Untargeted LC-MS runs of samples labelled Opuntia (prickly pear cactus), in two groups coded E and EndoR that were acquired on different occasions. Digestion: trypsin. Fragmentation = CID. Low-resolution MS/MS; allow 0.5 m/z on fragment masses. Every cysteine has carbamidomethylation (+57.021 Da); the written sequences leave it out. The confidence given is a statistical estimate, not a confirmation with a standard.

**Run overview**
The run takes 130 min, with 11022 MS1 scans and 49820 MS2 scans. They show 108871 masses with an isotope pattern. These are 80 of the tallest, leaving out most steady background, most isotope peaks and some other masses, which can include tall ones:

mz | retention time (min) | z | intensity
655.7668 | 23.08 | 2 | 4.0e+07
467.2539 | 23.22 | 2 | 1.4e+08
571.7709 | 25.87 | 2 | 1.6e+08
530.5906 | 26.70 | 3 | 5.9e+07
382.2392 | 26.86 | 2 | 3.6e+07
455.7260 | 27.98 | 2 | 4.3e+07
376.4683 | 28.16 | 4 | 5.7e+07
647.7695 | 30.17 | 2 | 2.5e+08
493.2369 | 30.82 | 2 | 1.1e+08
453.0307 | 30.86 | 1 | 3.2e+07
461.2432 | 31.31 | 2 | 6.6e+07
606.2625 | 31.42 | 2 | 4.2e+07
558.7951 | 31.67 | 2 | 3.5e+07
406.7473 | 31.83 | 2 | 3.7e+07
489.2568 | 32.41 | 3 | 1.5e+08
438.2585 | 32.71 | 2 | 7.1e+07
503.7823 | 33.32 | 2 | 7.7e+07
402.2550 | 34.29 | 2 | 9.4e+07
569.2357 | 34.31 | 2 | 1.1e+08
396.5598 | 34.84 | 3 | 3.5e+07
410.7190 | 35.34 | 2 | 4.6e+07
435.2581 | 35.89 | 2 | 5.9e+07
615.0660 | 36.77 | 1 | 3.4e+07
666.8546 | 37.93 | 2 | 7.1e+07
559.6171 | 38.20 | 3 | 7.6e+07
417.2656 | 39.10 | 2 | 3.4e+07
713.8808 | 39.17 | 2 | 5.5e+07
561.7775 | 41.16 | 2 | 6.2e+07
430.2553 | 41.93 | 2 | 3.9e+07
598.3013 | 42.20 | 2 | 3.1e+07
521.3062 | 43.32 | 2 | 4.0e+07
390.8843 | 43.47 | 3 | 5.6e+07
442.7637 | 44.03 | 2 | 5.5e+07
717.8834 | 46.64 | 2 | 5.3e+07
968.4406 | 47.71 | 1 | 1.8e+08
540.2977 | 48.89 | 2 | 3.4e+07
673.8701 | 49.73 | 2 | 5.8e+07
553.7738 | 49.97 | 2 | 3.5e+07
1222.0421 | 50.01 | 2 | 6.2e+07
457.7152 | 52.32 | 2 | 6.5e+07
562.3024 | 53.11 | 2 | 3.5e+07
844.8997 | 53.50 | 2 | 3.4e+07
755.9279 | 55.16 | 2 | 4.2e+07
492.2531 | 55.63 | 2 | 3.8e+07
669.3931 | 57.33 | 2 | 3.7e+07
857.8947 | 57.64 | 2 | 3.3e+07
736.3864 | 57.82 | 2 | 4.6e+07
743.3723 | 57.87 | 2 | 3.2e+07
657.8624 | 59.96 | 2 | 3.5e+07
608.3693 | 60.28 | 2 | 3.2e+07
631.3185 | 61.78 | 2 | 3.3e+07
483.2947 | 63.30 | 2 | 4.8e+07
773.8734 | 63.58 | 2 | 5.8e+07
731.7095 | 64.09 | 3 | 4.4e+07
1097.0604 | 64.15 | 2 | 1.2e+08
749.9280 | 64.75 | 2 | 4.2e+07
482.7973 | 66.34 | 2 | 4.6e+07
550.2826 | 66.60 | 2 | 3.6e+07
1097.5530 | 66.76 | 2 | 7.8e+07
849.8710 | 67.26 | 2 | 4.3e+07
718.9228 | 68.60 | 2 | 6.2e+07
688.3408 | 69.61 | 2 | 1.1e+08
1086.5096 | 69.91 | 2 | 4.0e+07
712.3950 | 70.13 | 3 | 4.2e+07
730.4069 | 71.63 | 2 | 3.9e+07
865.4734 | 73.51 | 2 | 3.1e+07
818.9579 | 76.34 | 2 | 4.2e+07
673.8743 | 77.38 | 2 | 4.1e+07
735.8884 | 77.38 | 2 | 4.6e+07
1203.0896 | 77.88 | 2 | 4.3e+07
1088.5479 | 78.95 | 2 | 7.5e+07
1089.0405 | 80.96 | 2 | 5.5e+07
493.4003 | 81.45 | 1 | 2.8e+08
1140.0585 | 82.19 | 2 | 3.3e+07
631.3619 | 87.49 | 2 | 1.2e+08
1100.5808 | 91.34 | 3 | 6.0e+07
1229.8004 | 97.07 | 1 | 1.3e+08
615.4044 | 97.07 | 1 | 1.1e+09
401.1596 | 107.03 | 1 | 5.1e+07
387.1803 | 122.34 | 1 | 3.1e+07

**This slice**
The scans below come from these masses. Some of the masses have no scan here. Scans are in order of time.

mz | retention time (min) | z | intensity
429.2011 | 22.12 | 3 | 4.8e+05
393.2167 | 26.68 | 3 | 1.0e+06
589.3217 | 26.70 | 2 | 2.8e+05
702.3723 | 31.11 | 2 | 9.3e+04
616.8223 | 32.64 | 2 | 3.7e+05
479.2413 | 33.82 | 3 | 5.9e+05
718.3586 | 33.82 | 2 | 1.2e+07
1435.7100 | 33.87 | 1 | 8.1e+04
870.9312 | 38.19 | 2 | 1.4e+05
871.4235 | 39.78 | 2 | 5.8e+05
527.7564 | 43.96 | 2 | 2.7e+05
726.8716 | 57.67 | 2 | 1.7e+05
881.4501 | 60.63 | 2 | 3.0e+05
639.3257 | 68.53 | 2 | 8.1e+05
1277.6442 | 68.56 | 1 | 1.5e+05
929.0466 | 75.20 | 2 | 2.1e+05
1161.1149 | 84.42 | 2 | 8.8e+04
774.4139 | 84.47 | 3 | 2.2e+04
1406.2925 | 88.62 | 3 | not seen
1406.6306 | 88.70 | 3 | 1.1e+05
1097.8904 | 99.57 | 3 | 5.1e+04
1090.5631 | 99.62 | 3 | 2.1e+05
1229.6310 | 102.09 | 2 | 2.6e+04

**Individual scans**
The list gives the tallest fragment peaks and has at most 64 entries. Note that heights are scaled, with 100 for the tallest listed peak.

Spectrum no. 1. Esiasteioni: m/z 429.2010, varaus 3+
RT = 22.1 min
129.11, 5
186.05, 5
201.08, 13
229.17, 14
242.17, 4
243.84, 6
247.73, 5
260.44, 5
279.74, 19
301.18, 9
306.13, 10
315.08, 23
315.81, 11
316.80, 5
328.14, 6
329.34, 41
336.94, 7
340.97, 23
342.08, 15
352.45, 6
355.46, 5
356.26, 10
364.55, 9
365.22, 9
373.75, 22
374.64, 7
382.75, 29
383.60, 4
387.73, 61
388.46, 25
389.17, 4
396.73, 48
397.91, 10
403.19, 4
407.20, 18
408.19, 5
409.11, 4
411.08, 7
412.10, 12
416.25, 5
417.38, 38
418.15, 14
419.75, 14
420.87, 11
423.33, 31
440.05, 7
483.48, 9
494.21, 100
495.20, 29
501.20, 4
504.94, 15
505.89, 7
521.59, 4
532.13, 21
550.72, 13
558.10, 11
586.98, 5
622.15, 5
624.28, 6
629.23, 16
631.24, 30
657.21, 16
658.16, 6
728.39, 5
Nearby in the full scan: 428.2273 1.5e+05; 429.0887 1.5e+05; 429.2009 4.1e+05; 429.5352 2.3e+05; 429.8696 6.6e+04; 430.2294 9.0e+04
First choice: GKCPDAYSYPK (secure, 99%)
Peak identities: 494.21 (y4), 387.73 (b7-H2O^2+), 396.73 (b7^2+), 329.34 (y5^2+), 423.33 (precursor-H2O^3+), 495.20 (y4 13C), 315.08 (b6^2+), 279.74 (b5^2+), 407.20 (y3), 629.23 (b6), 657.21 (y5), 550.72 (y9^2+), 558.10 (b5), 306.13 (b6-H2O^2+), 364.55 (y6^2+), 328.14 (b3-H2O), 658.16 (y5 13C), 129.11 (y1-H2O), 186.05 (b2), 728.39 (y6), 408.19 (y3 13C), 389.17 (y3-H2O)

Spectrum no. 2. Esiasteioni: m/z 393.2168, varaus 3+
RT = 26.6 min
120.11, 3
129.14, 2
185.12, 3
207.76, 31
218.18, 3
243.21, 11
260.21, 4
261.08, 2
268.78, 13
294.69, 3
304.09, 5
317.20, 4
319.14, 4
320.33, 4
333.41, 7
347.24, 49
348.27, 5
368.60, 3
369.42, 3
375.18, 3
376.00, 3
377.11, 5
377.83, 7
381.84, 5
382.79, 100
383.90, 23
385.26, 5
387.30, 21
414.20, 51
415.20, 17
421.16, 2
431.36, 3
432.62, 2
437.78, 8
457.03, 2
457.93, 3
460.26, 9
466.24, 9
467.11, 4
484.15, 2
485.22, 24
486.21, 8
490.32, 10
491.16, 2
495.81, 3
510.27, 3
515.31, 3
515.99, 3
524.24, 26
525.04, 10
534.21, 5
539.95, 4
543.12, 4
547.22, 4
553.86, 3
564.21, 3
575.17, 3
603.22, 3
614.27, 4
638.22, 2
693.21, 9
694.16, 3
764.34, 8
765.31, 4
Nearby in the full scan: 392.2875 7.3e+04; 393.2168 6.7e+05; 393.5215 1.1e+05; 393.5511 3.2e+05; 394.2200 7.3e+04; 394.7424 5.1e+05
First choice: FRPYEAPVAK (secure, 99%)
Peak identities: 382.79 (b6^2+), 414.20 (y4), 347.24 (b5^2+), 207.76 (y4^2+), 485.22 (y5), 387.30 (precursor-H2O^3+), 415.20 (y4 13C), 243.21 (y5^2+), 693.21 (b5), 437.78 (y8^2+), 486.21 (y5 13C), 764.34 (b6), 304.09 (b2), 614.27 (y6), 547.22 (b4-NH3), 317.20 (y3), 765.31 (b6 13C), 564.21 (b4), 694.16 (b5 13C)

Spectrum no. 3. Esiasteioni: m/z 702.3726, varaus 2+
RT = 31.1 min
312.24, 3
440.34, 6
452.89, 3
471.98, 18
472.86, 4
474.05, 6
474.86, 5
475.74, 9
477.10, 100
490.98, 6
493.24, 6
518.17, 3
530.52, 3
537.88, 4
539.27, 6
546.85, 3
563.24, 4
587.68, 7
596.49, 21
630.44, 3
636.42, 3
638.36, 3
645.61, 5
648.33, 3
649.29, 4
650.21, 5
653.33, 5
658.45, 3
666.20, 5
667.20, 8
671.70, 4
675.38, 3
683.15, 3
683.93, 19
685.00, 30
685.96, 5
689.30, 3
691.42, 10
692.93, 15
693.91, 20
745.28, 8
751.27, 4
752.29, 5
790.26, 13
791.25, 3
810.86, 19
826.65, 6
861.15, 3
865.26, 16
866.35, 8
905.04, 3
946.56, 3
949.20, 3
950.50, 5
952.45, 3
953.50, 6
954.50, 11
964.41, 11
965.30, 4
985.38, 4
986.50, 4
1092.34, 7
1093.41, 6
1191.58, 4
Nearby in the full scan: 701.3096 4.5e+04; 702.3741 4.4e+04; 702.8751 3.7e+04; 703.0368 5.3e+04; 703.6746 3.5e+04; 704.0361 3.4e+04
First choice: VLVQVNTSGEETK (secure, 99%)
Peak identities: 596.49 (y11^2+), 865.26 (y8), 964.41 (y9), 866.35 (y8 13C), 1092.34 (y10), 539.27 (b5), 1093.41 (y10 13C), 440.34 (b4), 653.33 (b6), 650.21 (y6), 563.24 (y5), 965.30 (y9 13C), 1191.58 (y11), 751.27 (y7), 312.24 (b3), 636.42 (b6-NH3)

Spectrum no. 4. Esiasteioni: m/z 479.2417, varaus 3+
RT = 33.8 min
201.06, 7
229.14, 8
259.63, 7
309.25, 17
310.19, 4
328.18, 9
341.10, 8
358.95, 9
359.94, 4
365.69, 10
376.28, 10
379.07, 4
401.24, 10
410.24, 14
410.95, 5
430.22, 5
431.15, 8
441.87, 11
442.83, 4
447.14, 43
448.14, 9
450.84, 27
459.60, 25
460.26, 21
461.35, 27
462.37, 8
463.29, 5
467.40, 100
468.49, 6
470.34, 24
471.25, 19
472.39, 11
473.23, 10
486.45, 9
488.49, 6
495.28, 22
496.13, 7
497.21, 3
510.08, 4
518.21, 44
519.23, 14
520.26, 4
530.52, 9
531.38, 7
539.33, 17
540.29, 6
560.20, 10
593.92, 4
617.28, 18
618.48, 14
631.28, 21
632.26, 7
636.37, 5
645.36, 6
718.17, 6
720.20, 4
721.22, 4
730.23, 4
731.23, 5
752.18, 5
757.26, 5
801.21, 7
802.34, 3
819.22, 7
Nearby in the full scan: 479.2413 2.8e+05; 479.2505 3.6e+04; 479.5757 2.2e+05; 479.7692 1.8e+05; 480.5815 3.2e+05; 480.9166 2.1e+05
First choice: EAGTTMEVVAAQTK (secure, 99%)
Peak identities: 518.21 (y5), 447.14 (y4), 450.84 (b9-H2O^2+), 459.60 (b9^2+), 495.28 (b10^2+), 617.28 (y6), 309.25 (y6^2+), 539.33 (y10^2+), 410.24 (b8^2+), 519.23 (y5 13C), 376.28 (y3), 401.24 (b8-H2O^2+), 448.14 (y4 13C), 358.95 (y7^2+ or b4), 341.10 (b4-H2O), 201.06 (b2), 819.22 (b8), 259.63 (y5^2+), 720.20 (b7)

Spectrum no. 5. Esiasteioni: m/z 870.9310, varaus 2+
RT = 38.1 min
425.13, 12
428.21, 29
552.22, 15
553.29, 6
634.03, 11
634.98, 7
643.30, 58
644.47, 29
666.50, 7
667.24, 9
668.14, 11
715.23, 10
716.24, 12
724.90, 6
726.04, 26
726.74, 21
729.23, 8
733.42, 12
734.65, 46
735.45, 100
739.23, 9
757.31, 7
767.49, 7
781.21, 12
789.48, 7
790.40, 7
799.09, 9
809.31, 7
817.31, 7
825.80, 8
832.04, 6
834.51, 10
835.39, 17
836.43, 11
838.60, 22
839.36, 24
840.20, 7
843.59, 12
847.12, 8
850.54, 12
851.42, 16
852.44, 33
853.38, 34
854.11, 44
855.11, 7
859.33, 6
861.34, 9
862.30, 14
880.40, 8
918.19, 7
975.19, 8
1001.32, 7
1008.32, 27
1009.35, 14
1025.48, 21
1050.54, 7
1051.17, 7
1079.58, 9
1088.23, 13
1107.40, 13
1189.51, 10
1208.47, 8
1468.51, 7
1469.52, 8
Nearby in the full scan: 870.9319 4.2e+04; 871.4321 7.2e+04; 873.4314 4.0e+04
First choice: SGQPYTVQTNIYANGK (probable, 90%)
Peak identities: 734.65 (y13^2+), 1008.32 (y9), 552.22 (y5), 1009.35 (y9 13C), 1107.40 (y10), 733.42 (b7), 716.24 (b7-NH3), 634.03 (b6), 1189.51 (b11), 715.23 (b7-H2O), 799.09 (y14^2+), 861.34 (b8), 1469.52 (y13 13C), 1208.47 (y11), 880.40 (y8), 1468.51 (y13), 553.29 (y5 13C)

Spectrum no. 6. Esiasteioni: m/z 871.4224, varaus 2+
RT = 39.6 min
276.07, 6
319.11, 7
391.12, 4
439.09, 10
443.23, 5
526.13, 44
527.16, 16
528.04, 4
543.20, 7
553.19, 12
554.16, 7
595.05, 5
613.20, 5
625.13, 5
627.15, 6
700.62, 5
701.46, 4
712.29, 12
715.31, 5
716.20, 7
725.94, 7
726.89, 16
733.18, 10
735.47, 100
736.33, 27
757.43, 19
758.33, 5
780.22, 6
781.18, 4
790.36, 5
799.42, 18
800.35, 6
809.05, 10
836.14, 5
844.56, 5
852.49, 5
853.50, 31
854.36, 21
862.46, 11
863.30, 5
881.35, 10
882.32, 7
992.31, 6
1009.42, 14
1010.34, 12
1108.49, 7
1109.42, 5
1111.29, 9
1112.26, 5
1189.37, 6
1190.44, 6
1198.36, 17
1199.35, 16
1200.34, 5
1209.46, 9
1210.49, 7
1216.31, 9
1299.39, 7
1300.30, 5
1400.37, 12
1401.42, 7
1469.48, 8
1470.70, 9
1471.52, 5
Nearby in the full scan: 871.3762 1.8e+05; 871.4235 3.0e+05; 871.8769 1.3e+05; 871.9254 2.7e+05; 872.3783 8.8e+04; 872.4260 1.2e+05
Compared with scan 5, this peptide measures about 0.98 Da heavier. Shared peaks include scan 5's b7, b11 and y14^2+.
First choice: SGQPYTVQTNIYAN(deam)GK (probable, 95%)
Peak identities: 735.47 (y13^2+), 799.42 (y14^2+), 1009.42 (y9), 553.19 (y5), 862.46 (precursor-H2O^2+), 881.35 (y8), 733.18 (b7), 1209.46 (y11), 1210.49 (y11 13C), 882.32 (y8 13C), 1108.49 (y10), 319.11 (y3), 716.20 (b7-NH3), 992.31 (y9-NH3), 780.22 (y7), 1189.37 (b11), 715.31 (b7-H2O), 790.36 (y14-H2O^2+), 1109.42 (y10 13C)

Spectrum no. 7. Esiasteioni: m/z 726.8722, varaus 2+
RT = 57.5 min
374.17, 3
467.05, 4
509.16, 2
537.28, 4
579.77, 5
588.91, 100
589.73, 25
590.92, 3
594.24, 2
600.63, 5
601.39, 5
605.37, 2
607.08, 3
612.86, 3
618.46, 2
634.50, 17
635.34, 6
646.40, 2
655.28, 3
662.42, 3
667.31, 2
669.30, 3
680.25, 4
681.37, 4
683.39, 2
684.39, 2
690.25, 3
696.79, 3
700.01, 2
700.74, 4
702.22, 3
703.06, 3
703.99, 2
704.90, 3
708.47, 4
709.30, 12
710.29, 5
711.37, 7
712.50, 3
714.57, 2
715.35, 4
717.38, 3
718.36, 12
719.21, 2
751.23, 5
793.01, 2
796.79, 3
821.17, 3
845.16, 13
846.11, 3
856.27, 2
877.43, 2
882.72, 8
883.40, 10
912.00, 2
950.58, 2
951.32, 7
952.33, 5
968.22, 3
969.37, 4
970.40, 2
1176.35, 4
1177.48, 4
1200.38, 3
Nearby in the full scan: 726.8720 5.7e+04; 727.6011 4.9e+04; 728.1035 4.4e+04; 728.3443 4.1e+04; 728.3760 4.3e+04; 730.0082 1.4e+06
First choice: YLPQSIAEEFQK (probable, 95%)
Peak identities: 588.91 (y10^2+), 951.32 (y8), 751.23 (y6), 952.33 (y8 13C), 680.25 (y5), 374.17 (b3), 702.22 (b6), 684.39 (b6-H2O)

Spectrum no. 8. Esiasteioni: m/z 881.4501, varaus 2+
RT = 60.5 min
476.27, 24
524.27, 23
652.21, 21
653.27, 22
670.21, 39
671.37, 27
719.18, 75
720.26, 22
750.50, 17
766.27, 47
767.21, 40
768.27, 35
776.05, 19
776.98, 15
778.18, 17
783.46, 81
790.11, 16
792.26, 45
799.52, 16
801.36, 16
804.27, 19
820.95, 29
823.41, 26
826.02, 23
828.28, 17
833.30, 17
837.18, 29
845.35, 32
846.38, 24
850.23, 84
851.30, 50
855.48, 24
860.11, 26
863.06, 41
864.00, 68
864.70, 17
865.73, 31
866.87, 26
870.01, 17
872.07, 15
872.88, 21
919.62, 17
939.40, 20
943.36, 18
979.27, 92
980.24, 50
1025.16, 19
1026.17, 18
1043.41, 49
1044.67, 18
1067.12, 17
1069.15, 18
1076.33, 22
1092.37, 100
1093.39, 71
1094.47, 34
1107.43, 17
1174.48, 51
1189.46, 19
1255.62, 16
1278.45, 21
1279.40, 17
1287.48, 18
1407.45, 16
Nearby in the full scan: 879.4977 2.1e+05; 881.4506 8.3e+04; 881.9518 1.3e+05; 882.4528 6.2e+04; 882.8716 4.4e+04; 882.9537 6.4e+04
First choice: ILEQSVLEMNEDLTK (secure, 99%)
Peak identities: 1092.37 (y9), 979.27 (y8), 850.23 (y7), 783.46 (b7), 719.18 (y6), 1093.39 (y9 13C), 980.24 (y8 13C), 851.30 (y7 13C), 1043.41 (b9), 766.27 (b7-NH3), 670.21 (b6), 476.27 (y4), 653.27 (b6-NH3), 720.26 (y6 13C), 1278.45 (y11), 652.21 (b6-H2O), 1279.40 (y11 13C)

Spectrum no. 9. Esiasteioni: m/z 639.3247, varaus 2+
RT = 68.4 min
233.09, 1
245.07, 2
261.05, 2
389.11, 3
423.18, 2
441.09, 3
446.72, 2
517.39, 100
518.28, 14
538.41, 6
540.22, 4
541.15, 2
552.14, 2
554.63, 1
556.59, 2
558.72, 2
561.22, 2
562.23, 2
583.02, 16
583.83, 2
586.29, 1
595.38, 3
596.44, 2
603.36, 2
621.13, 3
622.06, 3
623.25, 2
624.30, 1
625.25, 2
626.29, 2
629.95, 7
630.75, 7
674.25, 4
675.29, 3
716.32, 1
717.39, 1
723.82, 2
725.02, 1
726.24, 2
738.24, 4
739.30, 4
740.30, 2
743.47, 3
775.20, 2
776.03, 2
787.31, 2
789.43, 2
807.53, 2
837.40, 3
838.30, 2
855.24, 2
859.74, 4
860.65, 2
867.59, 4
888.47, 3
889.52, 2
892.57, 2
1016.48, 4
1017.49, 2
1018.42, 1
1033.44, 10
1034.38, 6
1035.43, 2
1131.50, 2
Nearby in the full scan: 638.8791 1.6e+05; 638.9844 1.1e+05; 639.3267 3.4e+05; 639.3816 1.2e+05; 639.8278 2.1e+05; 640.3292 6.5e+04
First choice: (ac)-AMPVVDAEYLK (secure, 99%)
Peak identities: 517.39 (y9^2+), 583.02 (y10^2+), 1033.44 (y9), 1034.38 (y9 13C), 540.22 (b5), 738.24 (y6), 1016.48 (y9-NH3), 441.09 (b4), 1017.49 (y9-NH3 13C), 726.24 (b7), 1131.50 (b10), 541.15 (b5 13C)

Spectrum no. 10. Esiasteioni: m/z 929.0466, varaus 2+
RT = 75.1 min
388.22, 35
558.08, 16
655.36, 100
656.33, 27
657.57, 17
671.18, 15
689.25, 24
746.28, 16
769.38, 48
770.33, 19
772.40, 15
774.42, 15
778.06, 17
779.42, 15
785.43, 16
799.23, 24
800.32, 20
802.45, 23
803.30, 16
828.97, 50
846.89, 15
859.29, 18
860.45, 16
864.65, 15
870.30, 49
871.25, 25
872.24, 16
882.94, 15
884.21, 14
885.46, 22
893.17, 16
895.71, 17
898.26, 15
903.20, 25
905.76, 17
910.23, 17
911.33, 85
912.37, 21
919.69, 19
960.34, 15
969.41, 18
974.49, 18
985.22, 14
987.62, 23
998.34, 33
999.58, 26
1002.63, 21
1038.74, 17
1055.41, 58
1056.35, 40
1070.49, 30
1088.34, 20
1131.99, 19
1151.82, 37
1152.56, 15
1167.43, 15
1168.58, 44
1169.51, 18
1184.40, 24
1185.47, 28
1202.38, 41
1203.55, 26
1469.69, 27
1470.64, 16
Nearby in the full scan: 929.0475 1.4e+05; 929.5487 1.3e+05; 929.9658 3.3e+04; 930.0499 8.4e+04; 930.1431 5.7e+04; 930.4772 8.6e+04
First choice: VLLLSYIGGATNPGILQK (probable, 90%)
Peak identities: 655.36 (y6), 1055.41 (y11), 870.30 (y8), 769.38 (y7), 1168.58 (y12), 1202.38 (b12), 1056.35 (y11 13C), 388.22 (y3), 998.34 (y10), 1070.49 (b11-H2O), 1185.47 (b12-NH3), 1469.69 (b15), 656.33 (y6 13C), 1203.55 (b12 13C), 871.25 (y8 13C), 689.25 (b6), 802.45 (b7), 987.62 (b10), 1088.34 (b11), 770.33 (y7 13C), 859.29 (b8), 1169.51 (y12 13C), 969.41 (b10-H2O), 1470.64 (b15 13C), 558.08 (y5), 671.18 (b6-H2O), 774.42 (a7)

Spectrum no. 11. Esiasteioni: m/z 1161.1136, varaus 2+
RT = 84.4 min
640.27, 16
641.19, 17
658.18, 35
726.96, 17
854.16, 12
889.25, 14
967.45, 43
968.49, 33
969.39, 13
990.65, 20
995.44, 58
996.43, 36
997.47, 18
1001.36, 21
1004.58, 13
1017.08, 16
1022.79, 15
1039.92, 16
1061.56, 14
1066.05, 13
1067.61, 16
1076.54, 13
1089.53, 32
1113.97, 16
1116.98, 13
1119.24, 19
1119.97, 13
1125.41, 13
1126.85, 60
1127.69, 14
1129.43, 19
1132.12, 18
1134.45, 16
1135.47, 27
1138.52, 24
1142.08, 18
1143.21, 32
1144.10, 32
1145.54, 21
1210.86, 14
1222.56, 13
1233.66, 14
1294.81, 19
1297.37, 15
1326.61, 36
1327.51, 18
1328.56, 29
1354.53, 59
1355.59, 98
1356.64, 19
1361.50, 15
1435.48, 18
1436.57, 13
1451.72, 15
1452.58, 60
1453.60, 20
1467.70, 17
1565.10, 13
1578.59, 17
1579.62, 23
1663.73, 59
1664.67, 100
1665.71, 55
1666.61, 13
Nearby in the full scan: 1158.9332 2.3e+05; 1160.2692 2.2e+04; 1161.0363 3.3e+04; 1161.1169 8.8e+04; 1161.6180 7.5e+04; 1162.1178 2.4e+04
First choice: EGQVMLPVLPYVPLSPDVPDR (probable, 90%)
Peak identities: 1663.73 (y15), 1354.53 (y12), 995.44 (y9), 967.45 (b9), 996.43 (y9 13C), 1326.61 (b12), 658.18 (b6), 968.49 (b9 13C), 1327.51 (b12 13C), 1467.70 (y13), 641.19 (b6-NH3), 640.27 (b6-H2O)

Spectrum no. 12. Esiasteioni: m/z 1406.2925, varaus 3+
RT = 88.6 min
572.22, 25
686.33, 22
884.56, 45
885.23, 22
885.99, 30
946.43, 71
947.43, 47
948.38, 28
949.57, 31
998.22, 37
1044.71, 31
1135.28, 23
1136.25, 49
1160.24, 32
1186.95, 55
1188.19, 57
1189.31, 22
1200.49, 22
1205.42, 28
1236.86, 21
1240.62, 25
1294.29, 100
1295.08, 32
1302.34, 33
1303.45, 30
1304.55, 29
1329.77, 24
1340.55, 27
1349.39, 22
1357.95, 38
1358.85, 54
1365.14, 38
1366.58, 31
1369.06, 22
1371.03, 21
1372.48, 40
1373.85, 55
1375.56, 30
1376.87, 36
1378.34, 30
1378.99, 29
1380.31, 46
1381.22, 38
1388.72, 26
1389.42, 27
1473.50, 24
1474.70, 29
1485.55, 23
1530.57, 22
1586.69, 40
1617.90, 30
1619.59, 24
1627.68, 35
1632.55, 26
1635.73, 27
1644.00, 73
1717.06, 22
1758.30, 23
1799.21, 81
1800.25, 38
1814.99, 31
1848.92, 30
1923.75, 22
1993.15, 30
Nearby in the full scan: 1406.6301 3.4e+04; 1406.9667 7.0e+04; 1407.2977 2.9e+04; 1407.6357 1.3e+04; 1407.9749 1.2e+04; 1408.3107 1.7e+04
First choice: YGQSSVYFDLNDLENTTGQWDFYGNDGPSPYNPLQSK (probable, 90%)
Peak identities: 946.43 (y8), 947.43 (y8 13C), 1372.48 (b23^2+), 1357.95 (y24^2+), 1302.34 (y12), 1160.24 (b10 or b20^2+), 1303.45 (y12 13C), 1389.42 (b12), 572.22 (y5), 1619.59 (y15-NH3), 1473.50 (y14), 1485.55 (b13-NH3), 1135.28 (y20^2+), 1717.06 (y30^2+), 1349.39 (y24-NH3^2+ or y24-H2O^2+), 686.33 (y6), 1236.86 (y22^2+)

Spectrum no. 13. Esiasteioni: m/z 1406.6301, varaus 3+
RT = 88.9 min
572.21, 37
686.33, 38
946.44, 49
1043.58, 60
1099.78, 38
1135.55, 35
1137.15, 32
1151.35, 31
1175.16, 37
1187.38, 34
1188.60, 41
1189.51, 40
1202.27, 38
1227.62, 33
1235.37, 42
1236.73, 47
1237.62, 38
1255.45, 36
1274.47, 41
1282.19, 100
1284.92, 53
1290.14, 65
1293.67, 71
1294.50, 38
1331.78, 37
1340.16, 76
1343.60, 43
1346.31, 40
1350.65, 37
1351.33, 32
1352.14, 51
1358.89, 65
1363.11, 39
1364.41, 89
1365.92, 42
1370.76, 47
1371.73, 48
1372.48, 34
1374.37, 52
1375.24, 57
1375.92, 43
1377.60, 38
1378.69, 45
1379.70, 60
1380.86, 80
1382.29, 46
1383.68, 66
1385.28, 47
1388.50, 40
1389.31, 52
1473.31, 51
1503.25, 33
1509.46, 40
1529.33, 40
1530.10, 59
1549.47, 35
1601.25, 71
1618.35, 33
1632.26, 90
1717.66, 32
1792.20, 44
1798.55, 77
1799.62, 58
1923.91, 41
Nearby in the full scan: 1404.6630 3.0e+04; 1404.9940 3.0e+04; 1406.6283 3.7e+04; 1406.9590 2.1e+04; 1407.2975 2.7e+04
First choice: YGQSSVYFDLNDLENTTGQWDFYGNDGPSPYNPLQSK at M+1 (probable, 85%) / other (outside chance, 15%)
Peak identities: 1798.55 (y31^2+), 1293.67 (y23^2+), 1389.31 (b12), 1473.31 (y14), 946.44 (y8), 1236.73 (y22^2+), 1274.47 (b11), 1529.33 (y27^2+), 686.33 (y6), 572.21 (y5), 1135.55 (y20^2+), 1372.48 (b23^2+), 1187.38 (y11)

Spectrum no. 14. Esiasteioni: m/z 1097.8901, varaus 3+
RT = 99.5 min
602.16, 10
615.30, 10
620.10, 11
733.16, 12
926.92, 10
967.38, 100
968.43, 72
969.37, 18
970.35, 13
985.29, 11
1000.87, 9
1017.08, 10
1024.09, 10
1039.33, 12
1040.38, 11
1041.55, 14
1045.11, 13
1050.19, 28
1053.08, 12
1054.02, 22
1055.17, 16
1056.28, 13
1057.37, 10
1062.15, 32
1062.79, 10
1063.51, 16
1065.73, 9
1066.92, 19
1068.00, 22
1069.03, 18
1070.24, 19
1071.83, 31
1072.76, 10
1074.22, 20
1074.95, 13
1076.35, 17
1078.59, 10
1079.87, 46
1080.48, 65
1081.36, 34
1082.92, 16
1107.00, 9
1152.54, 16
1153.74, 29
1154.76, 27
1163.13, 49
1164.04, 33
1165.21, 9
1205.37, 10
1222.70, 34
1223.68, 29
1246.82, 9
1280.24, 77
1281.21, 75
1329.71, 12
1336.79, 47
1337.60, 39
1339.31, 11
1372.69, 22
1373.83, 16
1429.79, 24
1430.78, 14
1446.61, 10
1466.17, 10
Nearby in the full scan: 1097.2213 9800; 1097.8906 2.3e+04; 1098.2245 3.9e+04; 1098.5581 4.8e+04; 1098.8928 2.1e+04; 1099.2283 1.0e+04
First choice: GFSAADAIDPTSILVEDCDVLIPAALGGVINR with a sodium ion in place of a proton (+21.982 Da); the site is not settled (uncertain, 40%) / other (uncertain, 60%)
Peak identities: 967.38 (y10), 1280.24 (y24^2+), 968.43 (y10 13C), 1080.48 (y11), 1163.13 (b22^2+), 1336.79 (y25^2+), 1079.87 (y20^2+), 1222.70 (y23^2+), 1081.36 (y11 13C), 1050.19 (b20^2+), 1429.79 (y14 or y27^2+), 1063.51 (y11-NH3), 733.16 (b8), 620.10 (b7), 1339.31 (b26^2+), 615.30 (y6), 602.16 (b7-H2O)

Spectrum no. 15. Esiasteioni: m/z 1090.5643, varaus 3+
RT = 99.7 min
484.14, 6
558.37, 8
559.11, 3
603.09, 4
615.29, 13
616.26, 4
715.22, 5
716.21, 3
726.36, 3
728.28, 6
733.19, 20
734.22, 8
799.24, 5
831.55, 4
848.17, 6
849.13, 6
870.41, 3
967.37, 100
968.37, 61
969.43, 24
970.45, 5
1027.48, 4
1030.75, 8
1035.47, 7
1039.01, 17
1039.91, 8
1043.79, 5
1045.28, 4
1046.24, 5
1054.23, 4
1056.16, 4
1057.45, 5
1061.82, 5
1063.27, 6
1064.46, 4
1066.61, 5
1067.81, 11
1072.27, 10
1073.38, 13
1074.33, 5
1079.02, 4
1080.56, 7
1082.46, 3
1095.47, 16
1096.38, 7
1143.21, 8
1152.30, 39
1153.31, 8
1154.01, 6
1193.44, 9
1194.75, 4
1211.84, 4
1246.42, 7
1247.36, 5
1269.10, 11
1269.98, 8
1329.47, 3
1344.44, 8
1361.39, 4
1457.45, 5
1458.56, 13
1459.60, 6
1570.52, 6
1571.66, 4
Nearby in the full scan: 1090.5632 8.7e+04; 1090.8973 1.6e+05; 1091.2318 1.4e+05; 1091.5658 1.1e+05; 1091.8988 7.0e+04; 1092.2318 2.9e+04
First choice: GFSAADAIDPTSILVEDCDVLIPAALGGVINR (probable, 90%)
Peak identities: 967.37 (y10), 968.37 (y10 13C), 1152.30 (b22^2+), 733.19 (b8), 1039.01 (b20^2+), 1095.47 (b21^2+), 1458.56 (b15), 615.29 (y6), 1269.10 (y24^2+), 1193.44 (y12), 1143.21 (b22-H2O^2+), 734.22 (b8 13C), 1246.42 (b13), 1080.56 (y11), 1154.01 (y22-H2O^2+), 728.28 (y7), 848.17 (b9), 1459.60 (b15 13C), 1046.24 (b11), 1247.36 (b13 13C), 799.24 (y8), 715.22 (b8-H2O), 616.26 (y6 13C), 870.41 (y9)

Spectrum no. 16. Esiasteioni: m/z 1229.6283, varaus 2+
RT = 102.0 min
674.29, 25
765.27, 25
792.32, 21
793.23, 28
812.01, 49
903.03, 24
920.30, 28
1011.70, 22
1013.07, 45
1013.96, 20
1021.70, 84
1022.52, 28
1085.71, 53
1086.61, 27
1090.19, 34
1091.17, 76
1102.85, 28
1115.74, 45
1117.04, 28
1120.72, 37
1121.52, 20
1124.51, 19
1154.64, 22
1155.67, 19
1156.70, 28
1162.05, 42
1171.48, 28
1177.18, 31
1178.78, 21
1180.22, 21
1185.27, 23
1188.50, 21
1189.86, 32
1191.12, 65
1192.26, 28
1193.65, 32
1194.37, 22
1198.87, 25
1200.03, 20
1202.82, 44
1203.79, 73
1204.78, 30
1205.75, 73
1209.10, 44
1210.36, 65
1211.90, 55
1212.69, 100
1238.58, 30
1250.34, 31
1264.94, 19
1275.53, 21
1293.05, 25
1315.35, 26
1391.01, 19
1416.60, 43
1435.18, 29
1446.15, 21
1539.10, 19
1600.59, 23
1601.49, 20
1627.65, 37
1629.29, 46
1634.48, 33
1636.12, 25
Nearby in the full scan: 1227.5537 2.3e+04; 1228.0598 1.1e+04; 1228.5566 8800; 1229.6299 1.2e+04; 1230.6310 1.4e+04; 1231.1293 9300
First choice: QLVDVVGAMLQIAEAESLEEGTR (uncertain, 60%) / other (uncertain, 40%)
Peak identities: 1120.72 (y10), 920.30 (y8), 765.27 (b8-NH3), 903.03 (y17^2+), 1154.64 (b11), 1155.67 (b11 13C)

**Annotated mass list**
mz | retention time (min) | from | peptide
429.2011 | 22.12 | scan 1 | GKCPDAYSYPK
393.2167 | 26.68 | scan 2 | FRPYEAPVAK
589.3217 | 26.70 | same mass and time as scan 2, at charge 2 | FRPYEAPVAK
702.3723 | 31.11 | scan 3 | VLVQVNTSGEETK
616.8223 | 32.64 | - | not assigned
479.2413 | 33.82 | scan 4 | EAGTTMEVVAAQTK
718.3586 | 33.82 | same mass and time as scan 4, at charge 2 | EAGTTMEVVAAQTK
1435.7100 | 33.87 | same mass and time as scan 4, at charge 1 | EAGTTMEVVAAQTK
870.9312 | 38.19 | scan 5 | SGQPYTVQTNIYANGK
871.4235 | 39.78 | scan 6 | SGQPYTVQTNIYAN(deam)GK
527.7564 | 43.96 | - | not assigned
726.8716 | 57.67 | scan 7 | YLPQSIAEEFQK
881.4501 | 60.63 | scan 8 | ILEQSVLEMNEDLTK
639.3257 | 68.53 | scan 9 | (ac)-AMPVVDAEYLK
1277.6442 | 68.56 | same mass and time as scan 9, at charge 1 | (ac)-AMPVVDAEYLK
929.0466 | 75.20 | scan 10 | VLLLSYIGGATNPGILQK
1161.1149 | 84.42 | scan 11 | EGQVMLPVLPYVPLSPDVPDR
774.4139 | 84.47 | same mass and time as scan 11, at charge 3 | EGQVMLPVLPYVPLSPDVPDR
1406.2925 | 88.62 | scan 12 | YGQSSVYFDLNDLENTTGQWDFYGNDGPSPYNPLQSK
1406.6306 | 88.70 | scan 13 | YGQSSVYFDLNDLENTTGQWDFYGNDGPSPYNPLQSK at M+1
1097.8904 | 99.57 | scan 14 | GFSAADAIDPTSILVEDCDVLIPAALGGVINR plus a sodium ion in place of a proton (+21.982 Da), site not determined (only a guess)
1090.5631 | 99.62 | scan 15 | GFSAADAIDPTSILVEDCDVLIPAALGGVINR
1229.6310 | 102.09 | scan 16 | QLVDVVGAMLQIAEAESLEEGTR (uncertain)